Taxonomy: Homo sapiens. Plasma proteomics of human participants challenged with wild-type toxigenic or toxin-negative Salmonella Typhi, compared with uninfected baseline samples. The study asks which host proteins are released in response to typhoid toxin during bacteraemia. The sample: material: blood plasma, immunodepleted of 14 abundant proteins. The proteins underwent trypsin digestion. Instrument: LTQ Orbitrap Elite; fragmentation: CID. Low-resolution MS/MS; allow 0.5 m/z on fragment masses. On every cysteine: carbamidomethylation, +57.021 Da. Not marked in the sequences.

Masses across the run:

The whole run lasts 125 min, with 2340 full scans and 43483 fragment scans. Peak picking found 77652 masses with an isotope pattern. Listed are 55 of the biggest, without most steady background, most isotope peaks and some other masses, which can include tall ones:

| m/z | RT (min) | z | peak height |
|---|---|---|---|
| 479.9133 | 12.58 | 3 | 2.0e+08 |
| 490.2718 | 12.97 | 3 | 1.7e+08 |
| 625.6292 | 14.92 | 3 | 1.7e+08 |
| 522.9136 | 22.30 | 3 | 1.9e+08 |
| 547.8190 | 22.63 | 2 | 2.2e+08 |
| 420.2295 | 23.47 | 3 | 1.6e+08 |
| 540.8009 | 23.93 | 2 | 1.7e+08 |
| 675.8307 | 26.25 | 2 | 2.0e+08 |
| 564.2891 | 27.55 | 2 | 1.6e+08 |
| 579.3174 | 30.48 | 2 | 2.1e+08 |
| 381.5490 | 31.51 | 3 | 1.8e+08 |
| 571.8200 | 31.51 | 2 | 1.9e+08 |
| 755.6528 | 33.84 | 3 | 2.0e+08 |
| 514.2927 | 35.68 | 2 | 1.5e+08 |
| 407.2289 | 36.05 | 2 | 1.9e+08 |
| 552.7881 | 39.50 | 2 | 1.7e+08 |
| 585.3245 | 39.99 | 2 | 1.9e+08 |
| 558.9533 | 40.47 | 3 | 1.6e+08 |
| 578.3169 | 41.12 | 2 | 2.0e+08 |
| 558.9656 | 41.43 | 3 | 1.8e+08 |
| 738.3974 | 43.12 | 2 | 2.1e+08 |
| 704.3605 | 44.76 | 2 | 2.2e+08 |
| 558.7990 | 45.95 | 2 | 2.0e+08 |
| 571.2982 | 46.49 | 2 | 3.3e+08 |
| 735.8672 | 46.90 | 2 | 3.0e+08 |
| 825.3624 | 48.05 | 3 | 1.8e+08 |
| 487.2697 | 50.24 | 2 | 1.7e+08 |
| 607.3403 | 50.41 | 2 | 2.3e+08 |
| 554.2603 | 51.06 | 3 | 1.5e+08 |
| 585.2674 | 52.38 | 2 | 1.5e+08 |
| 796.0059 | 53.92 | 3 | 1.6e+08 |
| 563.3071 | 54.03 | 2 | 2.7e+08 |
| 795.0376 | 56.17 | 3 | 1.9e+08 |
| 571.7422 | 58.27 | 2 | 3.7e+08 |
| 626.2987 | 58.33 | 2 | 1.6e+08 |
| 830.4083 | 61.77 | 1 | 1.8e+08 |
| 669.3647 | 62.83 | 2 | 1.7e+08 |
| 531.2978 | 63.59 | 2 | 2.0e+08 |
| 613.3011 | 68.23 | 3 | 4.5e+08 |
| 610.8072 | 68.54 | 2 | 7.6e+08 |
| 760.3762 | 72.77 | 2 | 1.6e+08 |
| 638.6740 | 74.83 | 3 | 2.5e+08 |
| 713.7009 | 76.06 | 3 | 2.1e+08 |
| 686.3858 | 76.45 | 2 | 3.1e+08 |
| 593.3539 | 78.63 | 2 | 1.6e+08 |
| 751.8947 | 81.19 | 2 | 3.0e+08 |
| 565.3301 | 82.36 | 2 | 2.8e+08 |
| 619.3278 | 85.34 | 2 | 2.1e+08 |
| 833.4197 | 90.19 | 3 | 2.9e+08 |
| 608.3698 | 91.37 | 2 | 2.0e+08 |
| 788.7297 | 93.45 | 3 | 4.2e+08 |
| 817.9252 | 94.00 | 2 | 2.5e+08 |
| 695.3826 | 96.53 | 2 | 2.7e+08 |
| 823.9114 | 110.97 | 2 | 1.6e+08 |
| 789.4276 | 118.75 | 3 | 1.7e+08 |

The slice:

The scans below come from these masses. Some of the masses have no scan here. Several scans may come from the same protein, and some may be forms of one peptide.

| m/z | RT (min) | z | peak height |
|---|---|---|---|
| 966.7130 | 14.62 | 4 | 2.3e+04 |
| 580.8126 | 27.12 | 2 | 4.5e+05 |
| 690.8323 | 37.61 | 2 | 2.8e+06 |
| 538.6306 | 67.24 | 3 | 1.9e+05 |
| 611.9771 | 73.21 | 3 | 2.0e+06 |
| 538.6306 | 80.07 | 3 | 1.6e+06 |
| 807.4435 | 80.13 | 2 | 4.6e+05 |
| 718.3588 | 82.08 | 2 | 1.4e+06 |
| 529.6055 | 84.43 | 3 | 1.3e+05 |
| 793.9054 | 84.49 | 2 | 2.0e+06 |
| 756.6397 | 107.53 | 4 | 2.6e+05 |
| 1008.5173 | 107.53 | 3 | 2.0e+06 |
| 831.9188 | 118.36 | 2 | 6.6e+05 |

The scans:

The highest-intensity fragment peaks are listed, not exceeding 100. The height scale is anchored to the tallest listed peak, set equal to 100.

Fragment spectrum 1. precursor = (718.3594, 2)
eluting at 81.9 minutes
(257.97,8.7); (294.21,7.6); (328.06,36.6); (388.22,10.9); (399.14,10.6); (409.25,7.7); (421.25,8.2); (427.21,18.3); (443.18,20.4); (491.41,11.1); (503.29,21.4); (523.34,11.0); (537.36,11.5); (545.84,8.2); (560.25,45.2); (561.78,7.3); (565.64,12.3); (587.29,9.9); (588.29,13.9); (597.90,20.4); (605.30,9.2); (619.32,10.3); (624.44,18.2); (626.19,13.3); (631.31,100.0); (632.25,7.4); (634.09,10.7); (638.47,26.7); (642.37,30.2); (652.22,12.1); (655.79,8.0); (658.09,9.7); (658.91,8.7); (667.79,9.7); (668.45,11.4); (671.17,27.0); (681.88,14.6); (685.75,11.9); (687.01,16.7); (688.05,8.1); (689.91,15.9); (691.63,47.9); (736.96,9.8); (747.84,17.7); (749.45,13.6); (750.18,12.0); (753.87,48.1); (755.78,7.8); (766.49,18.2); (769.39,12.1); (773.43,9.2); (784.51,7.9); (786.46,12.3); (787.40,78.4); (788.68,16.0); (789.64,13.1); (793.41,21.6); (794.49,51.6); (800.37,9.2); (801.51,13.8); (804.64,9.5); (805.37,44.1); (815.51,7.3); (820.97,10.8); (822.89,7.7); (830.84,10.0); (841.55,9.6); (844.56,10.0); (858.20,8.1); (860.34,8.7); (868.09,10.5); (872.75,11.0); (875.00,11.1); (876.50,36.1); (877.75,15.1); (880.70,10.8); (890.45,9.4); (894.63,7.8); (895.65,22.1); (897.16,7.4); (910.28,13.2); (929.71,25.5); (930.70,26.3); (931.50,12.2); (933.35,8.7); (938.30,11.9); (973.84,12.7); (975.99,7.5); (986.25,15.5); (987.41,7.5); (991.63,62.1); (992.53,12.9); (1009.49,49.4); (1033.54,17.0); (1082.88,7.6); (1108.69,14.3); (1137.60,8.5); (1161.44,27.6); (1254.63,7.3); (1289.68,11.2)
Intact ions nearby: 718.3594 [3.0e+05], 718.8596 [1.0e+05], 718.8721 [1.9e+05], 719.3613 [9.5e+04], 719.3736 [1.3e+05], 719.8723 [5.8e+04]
ID: (+27.99)-LGEVNTYAGDLQK [0.90]
From: Apolipoprotein A-IV (APOA4, P06727)
Peak annotations:
388.22 → y3 +LQK
503.29 → y4 +D
560.25 → y5 +G
631.31 → y6 +A
794.49 → y7 +Y
1009.49 → y9 +NT
1108.69 → y10 +V
619.32 → y11²⁺ +E
328.06 → b3 +(+27.99)-LGE
427.21 → b4 +V
642.37 → b6 +NT
805.37 → b7 +Y
876.50 → b8 +A
933.35 → b9 +G
1161.44 → b11 +DL
1289.68 → b12 +Q
409.25 → b4-H2O
523.34 → b5-H2O
787.40 → b7-H2O
399.14 → a4
632.25 → y6 M+1

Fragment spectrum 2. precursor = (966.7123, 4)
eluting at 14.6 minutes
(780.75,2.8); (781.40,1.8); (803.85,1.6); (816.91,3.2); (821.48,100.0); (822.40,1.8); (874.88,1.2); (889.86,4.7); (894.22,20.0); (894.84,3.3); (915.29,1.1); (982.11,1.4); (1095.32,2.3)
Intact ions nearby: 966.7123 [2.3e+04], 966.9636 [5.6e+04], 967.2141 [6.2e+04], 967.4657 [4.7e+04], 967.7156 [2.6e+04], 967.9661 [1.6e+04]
ID: RPQRATSN(+0.98)VFAM(+15.99)FDQSQIQEFKEAFNMIDQNR [0.10] / RPQRATSNVFAM(+15.99)FDQSQIQEFKEAFNMIDQN(+0.98)R [0.10] / RPQRATSNVFAM(+15.99)FDQSQIQEFKEAFN(+0.98)MIDQNR [0.10] / R(+0.98)PQRATSNVFAM(+15.99)FDQSQIQEFKEAFNMIDQNR [0.05] / something unlisted [0.65]
From: Myosin regulatory light chain 12A (MYL12A, P19105) (or a close relative), if the peptide is right
Peak annotations for the leading candidate:
821.48 → y13²⁺
894.22 → b8-H2O

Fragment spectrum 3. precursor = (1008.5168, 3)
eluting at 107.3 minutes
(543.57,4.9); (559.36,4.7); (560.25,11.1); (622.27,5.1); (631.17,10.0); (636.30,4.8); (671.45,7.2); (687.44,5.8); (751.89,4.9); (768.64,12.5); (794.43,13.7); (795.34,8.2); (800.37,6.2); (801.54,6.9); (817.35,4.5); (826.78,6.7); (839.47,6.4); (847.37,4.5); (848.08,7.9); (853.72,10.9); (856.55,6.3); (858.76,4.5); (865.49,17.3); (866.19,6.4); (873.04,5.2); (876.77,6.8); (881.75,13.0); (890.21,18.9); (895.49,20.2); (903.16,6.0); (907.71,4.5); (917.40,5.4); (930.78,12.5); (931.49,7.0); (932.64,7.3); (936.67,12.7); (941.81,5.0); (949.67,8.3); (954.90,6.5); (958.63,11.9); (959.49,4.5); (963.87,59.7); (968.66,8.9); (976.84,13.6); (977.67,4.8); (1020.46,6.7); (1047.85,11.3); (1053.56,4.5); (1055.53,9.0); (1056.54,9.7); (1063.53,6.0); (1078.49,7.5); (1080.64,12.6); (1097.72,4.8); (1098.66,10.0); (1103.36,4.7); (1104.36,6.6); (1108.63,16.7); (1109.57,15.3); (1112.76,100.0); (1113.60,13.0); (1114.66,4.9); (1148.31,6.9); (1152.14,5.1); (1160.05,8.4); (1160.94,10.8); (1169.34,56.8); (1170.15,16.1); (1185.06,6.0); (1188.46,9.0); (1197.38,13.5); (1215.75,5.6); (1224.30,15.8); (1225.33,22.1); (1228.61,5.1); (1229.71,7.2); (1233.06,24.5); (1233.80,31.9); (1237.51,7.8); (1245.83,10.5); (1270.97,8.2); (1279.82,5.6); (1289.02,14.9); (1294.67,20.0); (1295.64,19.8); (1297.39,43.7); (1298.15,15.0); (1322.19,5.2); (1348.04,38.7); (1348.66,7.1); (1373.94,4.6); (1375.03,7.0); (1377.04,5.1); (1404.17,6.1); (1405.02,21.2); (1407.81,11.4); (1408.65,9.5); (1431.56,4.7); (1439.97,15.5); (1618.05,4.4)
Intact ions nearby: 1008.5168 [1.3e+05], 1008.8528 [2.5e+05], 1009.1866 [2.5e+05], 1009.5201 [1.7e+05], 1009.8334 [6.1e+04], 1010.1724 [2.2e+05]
Against scan 1, the neutral mass is about 1587.82 Da heavier. The peaks in common include that scan's y5, y6, y7 and y10.
ID: SELTQQLNALFQDKLGEVNTYAGDLQK [0.99]
From: Apolipoprotein A-IV (APOA4, P06727)
Peak annotations:
560.25 → y5
631.17 → y6 +A
794.43 → y7 +Y
895.49 → y8 +T
1108.63 → y10 +VN
1237.51 → y11 +E
1294.67 → y12 +G
1407.81 → y13 +L
768.64 → y14²⁺ +K
890.21 → y16²⁺ +QD
963.87 → y17²⁺ +F
1055.53 → y19²⁺ +AL
1112.76 → y20²⁺ +N
1169.34 → y21²⁺ +L
1297.39 → y23²⁺ +QQ
1348.04 → y24²⁺ +T
936.67 → y25³⁺ +L
559.36 → b5
687.44 → b6 +Q
800.37 → b7 +L
1098.66 → b10 +NAL
1245.83 → b11 +F
958.63 → b17²⁺
1197.38 → b21²⁺
1080.64 → b10-H2O
1228.61 → b11-NH3
949.67 → b17-H2O²⁺
865.49 → b15²⁺ or y23³⁺
1233.06 → y22²⁺ or b22²⁺
795.34 → y7 M+1
1295.64 → y12 M+1
1408.65 → y13 M+1

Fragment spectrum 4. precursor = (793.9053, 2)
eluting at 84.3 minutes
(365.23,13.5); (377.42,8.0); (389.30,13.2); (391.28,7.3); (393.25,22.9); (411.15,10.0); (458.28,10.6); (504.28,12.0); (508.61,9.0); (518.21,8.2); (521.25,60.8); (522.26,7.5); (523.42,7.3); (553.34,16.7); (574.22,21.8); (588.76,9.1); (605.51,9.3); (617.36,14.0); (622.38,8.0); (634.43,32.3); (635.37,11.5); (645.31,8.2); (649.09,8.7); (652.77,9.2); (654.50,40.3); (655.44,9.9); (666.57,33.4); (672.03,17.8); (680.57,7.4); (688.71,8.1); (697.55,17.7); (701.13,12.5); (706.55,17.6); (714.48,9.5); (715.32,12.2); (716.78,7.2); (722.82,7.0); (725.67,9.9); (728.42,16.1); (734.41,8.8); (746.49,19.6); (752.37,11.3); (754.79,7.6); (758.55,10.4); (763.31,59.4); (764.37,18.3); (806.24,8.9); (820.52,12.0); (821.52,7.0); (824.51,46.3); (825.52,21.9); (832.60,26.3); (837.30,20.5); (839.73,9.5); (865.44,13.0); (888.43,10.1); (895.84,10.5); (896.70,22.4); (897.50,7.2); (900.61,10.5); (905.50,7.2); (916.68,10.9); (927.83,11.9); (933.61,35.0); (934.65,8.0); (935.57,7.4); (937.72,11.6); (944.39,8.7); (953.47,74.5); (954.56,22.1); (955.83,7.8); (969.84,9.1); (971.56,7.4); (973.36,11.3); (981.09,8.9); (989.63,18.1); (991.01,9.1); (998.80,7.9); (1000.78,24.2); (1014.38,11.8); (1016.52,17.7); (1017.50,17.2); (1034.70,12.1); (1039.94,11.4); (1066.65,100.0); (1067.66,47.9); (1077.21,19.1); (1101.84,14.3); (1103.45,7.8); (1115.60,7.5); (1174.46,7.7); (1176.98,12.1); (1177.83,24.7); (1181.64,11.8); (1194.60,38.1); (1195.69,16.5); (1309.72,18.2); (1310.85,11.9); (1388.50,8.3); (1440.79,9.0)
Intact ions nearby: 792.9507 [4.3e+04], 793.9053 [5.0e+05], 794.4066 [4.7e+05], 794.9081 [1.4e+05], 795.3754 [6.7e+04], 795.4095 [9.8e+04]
ID: (+27.99)-LNHQLEGLTFQMK [0.85] / something unlisted [0.15]
From: Apolipoprotein A-IV (APOA4, P06727)
Peak annotations:
553.34 → y4
654.50 → y5 +T
824.51 → y7 +GL
953.47 → y8 +E
1066.65 → y9 +L
1194.60 → y10 +Q
666.57 → y11²⁺ +H
393.25 → b3 +(+27.99)-LNH
521.25 → b4 +Q
634.43 → b5 +L
763.31 → b6 +E
820.52 → b7 +G
933.61 → b8 +L
1034.70 → b9 +T
1181.64 → b10 +F
1309.72 → b11 +Q
1440.79 → b12 +M
504.28 → b4-NH3
617.36 → b5-NH3
746.49 → b6-NH3
1016.52 → b9-H2O
365.23 → a3
905.50 → a8
522.26 → b4 M+1
635.37 → b5 M+1
655.44 → y5 M+1
764.37 → b6 M+1
821.52 → b7 M+1
825.52 → y7 M+1
934.65 → b8 M+1
954.56 → y8 M+1
1067.66 → y9 M+1
1195.69 → y10 M+1
1310.85 → b11 M+1

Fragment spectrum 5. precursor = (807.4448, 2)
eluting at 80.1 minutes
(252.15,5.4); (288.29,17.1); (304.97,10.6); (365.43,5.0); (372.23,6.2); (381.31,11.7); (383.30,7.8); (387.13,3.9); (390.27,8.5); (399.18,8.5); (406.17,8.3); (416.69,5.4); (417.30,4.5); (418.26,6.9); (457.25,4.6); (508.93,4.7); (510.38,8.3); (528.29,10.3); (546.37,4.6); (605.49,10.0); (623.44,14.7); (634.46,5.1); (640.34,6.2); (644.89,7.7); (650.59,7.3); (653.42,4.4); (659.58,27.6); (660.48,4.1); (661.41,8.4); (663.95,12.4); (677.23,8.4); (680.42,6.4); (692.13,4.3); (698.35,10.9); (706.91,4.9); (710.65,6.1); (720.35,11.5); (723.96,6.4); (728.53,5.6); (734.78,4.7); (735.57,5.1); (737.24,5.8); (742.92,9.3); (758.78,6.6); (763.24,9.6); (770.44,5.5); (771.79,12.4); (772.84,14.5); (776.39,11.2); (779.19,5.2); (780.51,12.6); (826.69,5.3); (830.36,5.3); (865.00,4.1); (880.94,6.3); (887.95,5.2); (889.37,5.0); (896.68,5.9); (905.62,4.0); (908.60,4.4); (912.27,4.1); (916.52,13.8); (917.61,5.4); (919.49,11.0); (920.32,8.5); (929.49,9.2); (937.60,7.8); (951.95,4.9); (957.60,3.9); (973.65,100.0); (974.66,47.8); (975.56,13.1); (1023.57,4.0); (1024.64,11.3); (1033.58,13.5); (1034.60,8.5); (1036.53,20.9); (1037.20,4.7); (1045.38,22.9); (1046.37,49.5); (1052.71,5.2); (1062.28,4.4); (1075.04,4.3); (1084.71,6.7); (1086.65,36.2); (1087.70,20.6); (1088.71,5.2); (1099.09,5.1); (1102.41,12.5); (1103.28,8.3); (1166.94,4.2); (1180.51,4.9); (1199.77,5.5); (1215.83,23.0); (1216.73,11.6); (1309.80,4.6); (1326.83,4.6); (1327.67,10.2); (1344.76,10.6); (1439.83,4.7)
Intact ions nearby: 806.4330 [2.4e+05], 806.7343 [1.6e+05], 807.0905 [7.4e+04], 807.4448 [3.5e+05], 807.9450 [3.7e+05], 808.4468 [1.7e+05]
ID: (+27.99)-LKEEIGKELEELR [0.85] / something unlisted [0.15]
From: Apolipoprotein A-IV (APOA4, P06727)
Peak annotations:
288.29 → y2 +LR
417.30 → y3 +E
546.37 → y4 +E
659.58 → y5 +L
916.52 → y7 +KE
973.65 → y8 +G
1086.65 → y9 +I
1215.83 → y10 +E
1344.76 → y11 +E
399.18 → b3 +(+27.99)-LKE
528.29 → b4 +E
698.35 → b6 +IG
826.69 → b7 +K
1439.83 → b12
770.44 → y6-H2O
1327.67 → y11-NH3
252.15 → b2-H2O
381.31 → b3-H2O
510.38 → b4-H2O
623.44 → b5-H2O
680.42 → b6-H2O
937.60 → b8-H2O
1309.80 → b11-NH3
663.95 → b11²⁺ or y11-H2O²⁺
660.48 → y5 M+1
917.61 → y7 M+1
974.66 → y8 M+1
1087.70 → y9 M+1
1216.73 → y10 M+1

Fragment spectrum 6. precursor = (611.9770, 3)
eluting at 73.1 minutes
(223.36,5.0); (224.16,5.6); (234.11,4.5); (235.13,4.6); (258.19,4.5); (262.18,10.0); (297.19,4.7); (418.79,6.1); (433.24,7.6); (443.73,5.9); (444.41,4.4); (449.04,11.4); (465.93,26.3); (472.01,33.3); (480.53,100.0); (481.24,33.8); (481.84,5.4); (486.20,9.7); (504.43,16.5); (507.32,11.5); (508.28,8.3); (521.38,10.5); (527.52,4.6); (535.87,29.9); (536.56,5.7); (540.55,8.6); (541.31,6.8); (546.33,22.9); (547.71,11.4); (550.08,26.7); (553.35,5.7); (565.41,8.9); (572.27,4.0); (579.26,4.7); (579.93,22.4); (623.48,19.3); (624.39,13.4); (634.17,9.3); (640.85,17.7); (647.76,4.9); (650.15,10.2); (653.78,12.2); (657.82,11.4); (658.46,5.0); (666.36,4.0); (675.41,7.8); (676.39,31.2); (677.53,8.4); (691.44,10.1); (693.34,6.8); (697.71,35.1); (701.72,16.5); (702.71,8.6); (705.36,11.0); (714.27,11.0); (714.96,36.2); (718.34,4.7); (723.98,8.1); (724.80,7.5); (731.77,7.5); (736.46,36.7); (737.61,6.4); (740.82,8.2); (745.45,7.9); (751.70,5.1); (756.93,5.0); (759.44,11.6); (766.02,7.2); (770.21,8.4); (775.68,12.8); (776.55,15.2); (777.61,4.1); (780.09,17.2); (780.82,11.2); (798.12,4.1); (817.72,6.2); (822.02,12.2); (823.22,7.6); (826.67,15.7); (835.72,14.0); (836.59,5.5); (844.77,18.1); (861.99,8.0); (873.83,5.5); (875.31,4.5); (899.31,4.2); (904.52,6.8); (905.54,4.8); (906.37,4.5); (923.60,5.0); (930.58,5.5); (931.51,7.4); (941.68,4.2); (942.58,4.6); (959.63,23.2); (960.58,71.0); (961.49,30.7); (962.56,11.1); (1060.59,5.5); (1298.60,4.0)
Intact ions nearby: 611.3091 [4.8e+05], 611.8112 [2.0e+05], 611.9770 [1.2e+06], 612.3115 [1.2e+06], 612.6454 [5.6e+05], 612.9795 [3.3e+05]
ID: (+27.99)-LGPHAGDVEGHLSFLEK [0.80] / something unlisted [0.20]
From: Apolipoprotein A-IV (APOA4, P06727), if the peptide is right
Peak annotations:
536.56 → y4
623.48 → y5 +S
736.46 → y6 +L
930.58 → y8 +GH
465.93 → y8²⁺
579.93 → y10²⁺ +VE
701.72 → y13²⁺ +AGD
770.21 → y14²⁺ +H
546.33 → y15³⁺ +P
433.24 → b4
504.43 → b5 +A
676.39 → b7 +GD
904.52 → b9 +VE
481.24 → b10²⁺ +G
550.08 → b11²⁺ +H
1298.60 → b13 +LS
650.15 → b13²⁺
780.09 → b15²⁺ +FL
844.77 → b16²⁺ +E
258.19 → y2-H2O
658.46 → b7-H2O
640.85 → b13-H2O²⁺
835.72 → b16-H2O²⁺
677.53 → b7 M+1
737.61 → y6 M+1
905.54 → b9 M+1

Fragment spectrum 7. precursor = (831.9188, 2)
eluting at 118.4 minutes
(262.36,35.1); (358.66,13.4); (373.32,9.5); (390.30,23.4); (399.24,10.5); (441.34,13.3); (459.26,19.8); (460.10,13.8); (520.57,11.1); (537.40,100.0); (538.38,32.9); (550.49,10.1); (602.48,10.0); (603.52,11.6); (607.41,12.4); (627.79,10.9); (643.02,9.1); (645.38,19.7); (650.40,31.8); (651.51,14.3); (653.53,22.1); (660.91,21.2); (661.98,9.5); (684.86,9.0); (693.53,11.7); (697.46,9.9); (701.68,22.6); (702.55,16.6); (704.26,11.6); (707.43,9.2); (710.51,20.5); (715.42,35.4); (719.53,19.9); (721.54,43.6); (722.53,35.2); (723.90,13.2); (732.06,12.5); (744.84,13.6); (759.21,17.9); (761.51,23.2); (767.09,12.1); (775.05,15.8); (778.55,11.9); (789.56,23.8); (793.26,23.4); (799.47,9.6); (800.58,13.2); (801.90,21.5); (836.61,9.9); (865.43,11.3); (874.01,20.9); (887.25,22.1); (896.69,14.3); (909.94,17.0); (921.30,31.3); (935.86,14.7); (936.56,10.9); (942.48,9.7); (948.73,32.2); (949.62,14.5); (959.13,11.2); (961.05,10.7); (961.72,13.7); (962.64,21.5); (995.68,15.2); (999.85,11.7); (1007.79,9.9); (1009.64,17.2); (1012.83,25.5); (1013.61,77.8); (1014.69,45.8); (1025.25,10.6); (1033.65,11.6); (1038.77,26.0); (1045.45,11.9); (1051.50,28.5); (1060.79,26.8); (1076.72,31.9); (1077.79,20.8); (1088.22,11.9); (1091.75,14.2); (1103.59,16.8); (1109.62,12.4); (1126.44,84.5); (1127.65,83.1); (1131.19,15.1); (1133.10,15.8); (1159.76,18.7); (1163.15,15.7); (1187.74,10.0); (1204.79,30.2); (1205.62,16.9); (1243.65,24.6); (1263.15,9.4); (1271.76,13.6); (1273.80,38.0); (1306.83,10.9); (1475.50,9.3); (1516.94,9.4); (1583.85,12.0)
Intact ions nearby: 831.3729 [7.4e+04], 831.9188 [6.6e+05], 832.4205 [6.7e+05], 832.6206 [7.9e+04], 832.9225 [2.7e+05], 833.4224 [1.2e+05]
ID: (+27.99)-SELTQQLNALFQDK [0.85] / something unlisted [0.15]
From: Apolipoprotein A-IV (APOA4, P06727)
Peak annotations:
262.36 → y2 +DK
390.30 → y3 +Q
537.40 → y4 +F
650.40 → y5 +L
721.54 → y6 +A
948.73 → y8 +LN
1076.72 → y9 +Q
1204.79 → y10 +Q
653.53 → y11²⁺ +T
459.26 → b4
715.42 → b6 +QQ
1013.61 → b9 +LNA
1273.80 → b11 +LF
1516.94 → b13 +QD
373.32 → y3-NH3
1187.74 → y10-NH3
441.34 → b4-H2O
697.46 → b6-H2O
995.68 → b9-H2O
800.58 → a7
538.38 → y4 M+1
651.51 → y5 M+1
949.62 → y8 M+1
1014.69 → b9 M+1
1077.79 → y9 M+1
1205.62 → y10 M+1

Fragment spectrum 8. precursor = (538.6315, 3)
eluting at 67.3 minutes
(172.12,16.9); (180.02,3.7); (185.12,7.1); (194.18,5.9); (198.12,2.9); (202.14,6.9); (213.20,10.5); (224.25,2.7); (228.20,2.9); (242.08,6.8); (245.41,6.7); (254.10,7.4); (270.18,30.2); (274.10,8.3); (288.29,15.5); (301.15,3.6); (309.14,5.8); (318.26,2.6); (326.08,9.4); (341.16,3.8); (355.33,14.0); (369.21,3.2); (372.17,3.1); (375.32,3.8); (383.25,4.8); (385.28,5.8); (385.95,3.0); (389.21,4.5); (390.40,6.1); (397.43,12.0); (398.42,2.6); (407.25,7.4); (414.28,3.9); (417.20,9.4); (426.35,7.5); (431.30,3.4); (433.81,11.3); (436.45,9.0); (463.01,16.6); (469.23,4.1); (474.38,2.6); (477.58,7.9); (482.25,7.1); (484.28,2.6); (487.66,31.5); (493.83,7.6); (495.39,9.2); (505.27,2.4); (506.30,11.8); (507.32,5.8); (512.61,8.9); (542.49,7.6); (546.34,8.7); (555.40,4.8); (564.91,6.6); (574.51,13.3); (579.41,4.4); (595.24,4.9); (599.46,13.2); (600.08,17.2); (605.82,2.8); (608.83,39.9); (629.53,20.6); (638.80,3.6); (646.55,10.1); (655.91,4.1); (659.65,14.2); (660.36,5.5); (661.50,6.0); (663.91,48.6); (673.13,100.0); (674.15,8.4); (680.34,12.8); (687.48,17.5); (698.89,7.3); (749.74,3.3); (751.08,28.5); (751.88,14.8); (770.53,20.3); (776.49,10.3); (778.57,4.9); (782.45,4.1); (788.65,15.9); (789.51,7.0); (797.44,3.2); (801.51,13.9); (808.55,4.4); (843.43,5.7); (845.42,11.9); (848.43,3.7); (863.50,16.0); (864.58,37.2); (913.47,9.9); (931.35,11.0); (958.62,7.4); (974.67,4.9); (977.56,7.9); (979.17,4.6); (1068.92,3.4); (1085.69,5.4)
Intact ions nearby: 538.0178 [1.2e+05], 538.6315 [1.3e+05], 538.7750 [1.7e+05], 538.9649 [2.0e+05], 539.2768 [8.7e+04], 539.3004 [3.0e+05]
The same neutral mass as scan 5, in a different charge state, but 13 min earlier. Shared peaks include scan 5's y2, y3, y4 and y5.
ID: (+27.99)-LKEEIGKELEELR [0.55] / LK(+27.99)EEIGKELEELR [0.30] / something unlisted [0.15]
From: Apolipoprotein A-IV (APOA4, P06727)
Peak annotations for the leading candidate:
288.29 → y2 +LR
417.20 → y3 +E
546.34 → y4 +E
274.10 → y4²⁺
659.65 → y5 +L
788.65 → y6 +E
487.66 → y8²⁺ +GK
608.83 → y10²⁺ +EI
673.13 → y11²⁺ +E
270.18 → b2 +(+27.99)-LK
663.91 → b11²⁺
599.46 → b10²⁺ or y10-H2O²⁺
789.51 → y6 M+1

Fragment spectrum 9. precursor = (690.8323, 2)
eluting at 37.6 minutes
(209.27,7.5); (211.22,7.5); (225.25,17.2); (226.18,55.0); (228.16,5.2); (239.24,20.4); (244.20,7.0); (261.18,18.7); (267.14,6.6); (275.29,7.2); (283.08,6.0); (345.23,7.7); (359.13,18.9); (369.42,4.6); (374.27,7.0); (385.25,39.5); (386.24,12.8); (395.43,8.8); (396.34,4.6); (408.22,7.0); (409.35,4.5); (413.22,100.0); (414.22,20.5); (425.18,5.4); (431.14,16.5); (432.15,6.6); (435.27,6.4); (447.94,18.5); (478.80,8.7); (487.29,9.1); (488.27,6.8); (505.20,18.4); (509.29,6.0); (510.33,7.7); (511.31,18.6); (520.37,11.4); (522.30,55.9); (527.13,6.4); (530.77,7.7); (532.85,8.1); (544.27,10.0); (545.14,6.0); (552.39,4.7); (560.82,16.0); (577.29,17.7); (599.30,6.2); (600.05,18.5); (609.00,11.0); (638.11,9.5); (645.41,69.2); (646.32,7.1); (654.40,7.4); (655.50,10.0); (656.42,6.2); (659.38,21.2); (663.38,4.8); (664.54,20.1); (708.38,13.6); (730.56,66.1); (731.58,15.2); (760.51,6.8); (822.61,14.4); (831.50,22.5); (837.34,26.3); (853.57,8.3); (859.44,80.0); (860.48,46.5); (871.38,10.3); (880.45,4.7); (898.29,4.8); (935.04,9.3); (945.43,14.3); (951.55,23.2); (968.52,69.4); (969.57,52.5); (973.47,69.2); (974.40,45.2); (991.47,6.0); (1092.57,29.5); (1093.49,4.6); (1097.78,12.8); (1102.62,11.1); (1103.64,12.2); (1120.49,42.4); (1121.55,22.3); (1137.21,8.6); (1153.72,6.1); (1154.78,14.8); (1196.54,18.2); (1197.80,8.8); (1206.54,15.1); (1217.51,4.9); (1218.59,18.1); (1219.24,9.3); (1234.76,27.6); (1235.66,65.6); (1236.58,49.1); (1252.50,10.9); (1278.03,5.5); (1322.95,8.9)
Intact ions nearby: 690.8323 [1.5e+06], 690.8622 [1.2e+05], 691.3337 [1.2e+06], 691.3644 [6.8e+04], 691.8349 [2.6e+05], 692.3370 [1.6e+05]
ID: (+27.99)-RVEPYGENFNK [0.90]
From: Apolipoprotein A-IV (APOA4, P06727)
Peak annotations:
261.18 → y2 +NK
408.22 → y3 +F
522.30 → y4 +N
708.38 → y6 +GE
871.38 → y7 +Y
968.52 → y8 +P
1196.54 → y10 +VE
413.22 → b3 +(+27.99)-RVE
510.33 → b4 +P
859.44 → b7 +YGE
973.47 → b8 +N
487.29 → b8²⁺
1120.49 → b9 +F
560.82 → b9²⁺
244.20 → y2-NH3
267.14 → b2-NH3
1102.62 → b9-H2O
1217.51 → b10-NH3
385.25 → a3
1092.57 → a9
1206.54 → a10
414.22 → b3 M+1
860.48 → b7 M+1
969.57 → y8 M+1
974.40 → b8 M+1
1121.55 → b9 M+1

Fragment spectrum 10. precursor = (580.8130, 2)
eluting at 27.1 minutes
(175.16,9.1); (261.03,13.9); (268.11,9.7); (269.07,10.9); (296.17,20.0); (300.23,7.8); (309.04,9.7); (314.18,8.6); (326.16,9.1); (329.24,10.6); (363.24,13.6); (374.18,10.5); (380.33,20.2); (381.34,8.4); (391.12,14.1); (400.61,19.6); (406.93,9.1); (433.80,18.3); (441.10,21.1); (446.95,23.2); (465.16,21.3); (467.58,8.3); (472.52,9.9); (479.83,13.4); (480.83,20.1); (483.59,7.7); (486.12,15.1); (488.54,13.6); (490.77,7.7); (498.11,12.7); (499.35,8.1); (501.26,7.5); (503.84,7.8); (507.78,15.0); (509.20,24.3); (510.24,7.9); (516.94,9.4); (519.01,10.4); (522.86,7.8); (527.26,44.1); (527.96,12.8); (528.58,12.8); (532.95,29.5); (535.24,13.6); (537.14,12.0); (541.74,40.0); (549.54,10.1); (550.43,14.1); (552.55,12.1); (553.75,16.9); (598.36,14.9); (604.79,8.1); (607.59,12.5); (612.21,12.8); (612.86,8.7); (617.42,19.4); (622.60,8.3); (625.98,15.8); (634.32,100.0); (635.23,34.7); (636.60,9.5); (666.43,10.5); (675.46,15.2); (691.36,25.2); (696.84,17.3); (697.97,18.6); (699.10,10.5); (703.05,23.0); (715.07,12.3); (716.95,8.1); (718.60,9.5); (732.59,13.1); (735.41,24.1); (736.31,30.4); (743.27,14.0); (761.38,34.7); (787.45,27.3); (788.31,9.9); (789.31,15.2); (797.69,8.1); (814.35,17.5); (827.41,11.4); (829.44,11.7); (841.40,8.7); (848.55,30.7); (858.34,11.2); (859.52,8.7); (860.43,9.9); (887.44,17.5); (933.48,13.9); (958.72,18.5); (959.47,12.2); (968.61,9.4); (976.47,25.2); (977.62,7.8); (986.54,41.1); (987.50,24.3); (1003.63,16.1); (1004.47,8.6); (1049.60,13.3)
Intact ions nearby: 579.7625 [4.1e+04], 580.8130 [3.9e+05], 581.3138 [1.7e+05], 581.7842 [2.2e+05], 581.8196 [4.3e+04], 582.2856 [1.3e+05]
ID: (+27.99)-RQLTPYAQR [0.85] / something unlisted [0.15]
From: Apolipoprotein A-IV (APOA4, P06727)
Peak annotations:
175.16 → y1 +R
374.18 → y3 +AQ
634.32 → y5 +PY
735.41 → y6 +T
848.55 → y7 +L
976.47 → y8 +Q
527.26 → b4
787.45 → b6 +PY
986.54 → b8 +AQ
296.17 → b2-NH3
841.40 → b7-NH3
635.23 → y5 M+1
788.31 → b6 M+1
977.62 → y8 M+1
987.50 → b8 M+1

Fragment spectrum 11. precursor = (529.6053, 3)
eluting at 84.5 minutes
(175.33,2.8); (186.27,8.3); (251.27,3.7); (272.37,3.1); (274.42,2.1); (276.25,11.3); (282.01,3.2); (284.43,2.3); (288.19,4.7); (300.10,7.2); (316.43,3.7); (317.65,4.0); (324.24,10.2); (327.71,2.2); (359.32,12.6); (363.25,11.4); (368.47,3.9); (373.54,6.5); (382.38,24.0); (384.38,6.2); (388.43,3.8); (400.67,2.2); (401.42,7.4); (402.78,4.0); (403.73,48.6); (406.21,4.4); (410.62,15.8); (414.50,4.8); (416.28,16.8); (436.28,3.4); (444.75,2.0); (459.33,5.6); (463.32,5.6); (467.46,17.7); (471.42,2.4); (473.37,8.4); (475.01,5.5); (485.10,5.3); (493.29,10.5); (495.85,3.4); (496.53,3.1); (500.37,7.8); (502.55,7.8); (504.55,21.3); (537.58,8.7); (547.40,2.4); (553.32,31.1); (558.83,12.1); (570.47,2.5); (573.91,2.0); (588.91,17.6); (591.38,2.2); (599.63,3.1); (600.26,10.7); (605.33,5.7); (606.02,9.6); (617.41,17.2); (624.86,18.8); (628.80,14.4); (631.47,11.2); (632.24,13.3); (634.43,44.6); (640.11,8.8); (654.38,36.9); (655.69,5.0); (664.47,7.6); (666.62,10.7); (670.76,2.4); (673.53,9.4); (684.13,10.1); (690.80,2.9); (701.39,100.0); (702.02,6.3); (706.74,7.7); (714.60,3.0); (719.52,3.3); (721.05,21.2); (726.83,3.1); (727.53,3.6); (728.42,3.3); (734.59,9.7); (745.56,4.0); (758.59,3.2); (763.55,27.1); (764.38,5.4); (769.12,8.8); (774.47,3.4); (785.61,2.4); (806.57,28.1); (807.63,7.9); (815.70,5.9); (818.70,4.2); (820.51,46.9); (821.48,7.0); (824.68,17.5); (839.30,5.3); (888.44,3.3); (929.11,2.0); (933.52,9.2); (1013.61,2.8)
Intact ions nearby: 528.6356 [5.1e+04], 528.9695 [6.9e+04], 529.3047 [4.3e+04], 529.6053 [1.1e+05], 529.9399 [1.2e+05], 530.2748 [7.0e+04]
The same neutral mass as scan 4, at another charge and at about the same time. Shared peaks include that scan's b5, b6, b7, b8, y4, y5 and y11²⁺.
ID: (+27.99)-LNHQLEGLTFQMK [0.75] / something unlisted [0.25]
From: Apolipoprotein A-IV (APOA4, P06727), if the peptide is right
Peak annotations:
406.21 → y3 +QMK
553.32 → y4 +F
654.38 → y5 +T
384.38 → y6²⁺ +L
666.62 → y11²⁺
634.43 → b5
763.55 → b6 +E
382.38 → b6²⁺
820.51 → b7 +G
933.52 → b8 +L
467.46 → b8²⁺
591.38 → b10²⁺ +TF
721.05 → b12²⁺ +QM
588.91 → y10-H2O²⁺
617.41 → b5-NH3
764.38 → b6 M+1
821.48 → b7 M+1

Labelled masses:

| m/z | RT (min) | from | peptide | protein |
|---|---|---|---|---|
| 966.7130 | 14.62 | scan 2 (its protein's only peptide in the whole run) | RPQRATSN(+0.98)VFAM(+15.99)FDQSQIQEFKEAFNMIDQNR (only a guess) | MYL12A (or a close relative), if the peptide is right (rests on one peptide) |
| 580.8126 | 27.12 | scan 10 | (+27.99)-RQLTPYAQR | APOA4 |
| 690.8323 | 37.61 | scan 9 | (+27.99)-RVEPYGENFNK | APOA4 |
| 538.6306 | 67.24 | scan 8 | (+27.99)-LKEEIGKELEELR (site uncertain) | APOA4 |
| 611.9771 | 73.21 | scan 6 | (+27.99)-LGPHAGDVEGHLSFLEK (uncertain) | APOA4, if the peptide is right |
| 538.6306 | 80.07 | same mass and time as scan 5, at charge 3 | (+27.99)-LKEEIGKELEELR | APOA4 |
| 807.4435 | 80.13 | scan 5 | (+27.99)-LKEEIGKELEELR | APOA4 |
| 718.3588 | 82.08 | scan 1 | (+27.99)-LGEVNTYAGDLQK | APOA4 |
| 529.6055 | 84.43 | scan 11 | (+27.99)-LNHQLEGLTFQMK (uncertain) | APOA4, if the peptide is right |
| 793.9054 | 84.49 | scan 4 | (+27.99)-LNHQLEGLTFQMK | APOA4 |
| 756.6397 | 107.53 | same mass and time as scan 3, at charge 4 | SELTQQLNALFQDKLGEVNTYAGDLQK | APOA4 |
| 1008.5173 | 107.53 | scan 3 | SELTQQLNALFQDKLGEVNTYAGDLQK | APOA4 |
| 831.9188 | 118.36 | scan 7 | (+27.99)-SELTQQLNALFQDK | APOA4 |

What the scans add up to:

- Scans 1, 3, 4, 5, 7, 8, 9 and 10: 7 peptides of Apolipoprotein A-IV (APOA4, P06727). These scans cover residues 52-78, 98-110, 155-163, 234-246 and 306-316 of its 396 residues. Scans 6 and 11 may belong here too.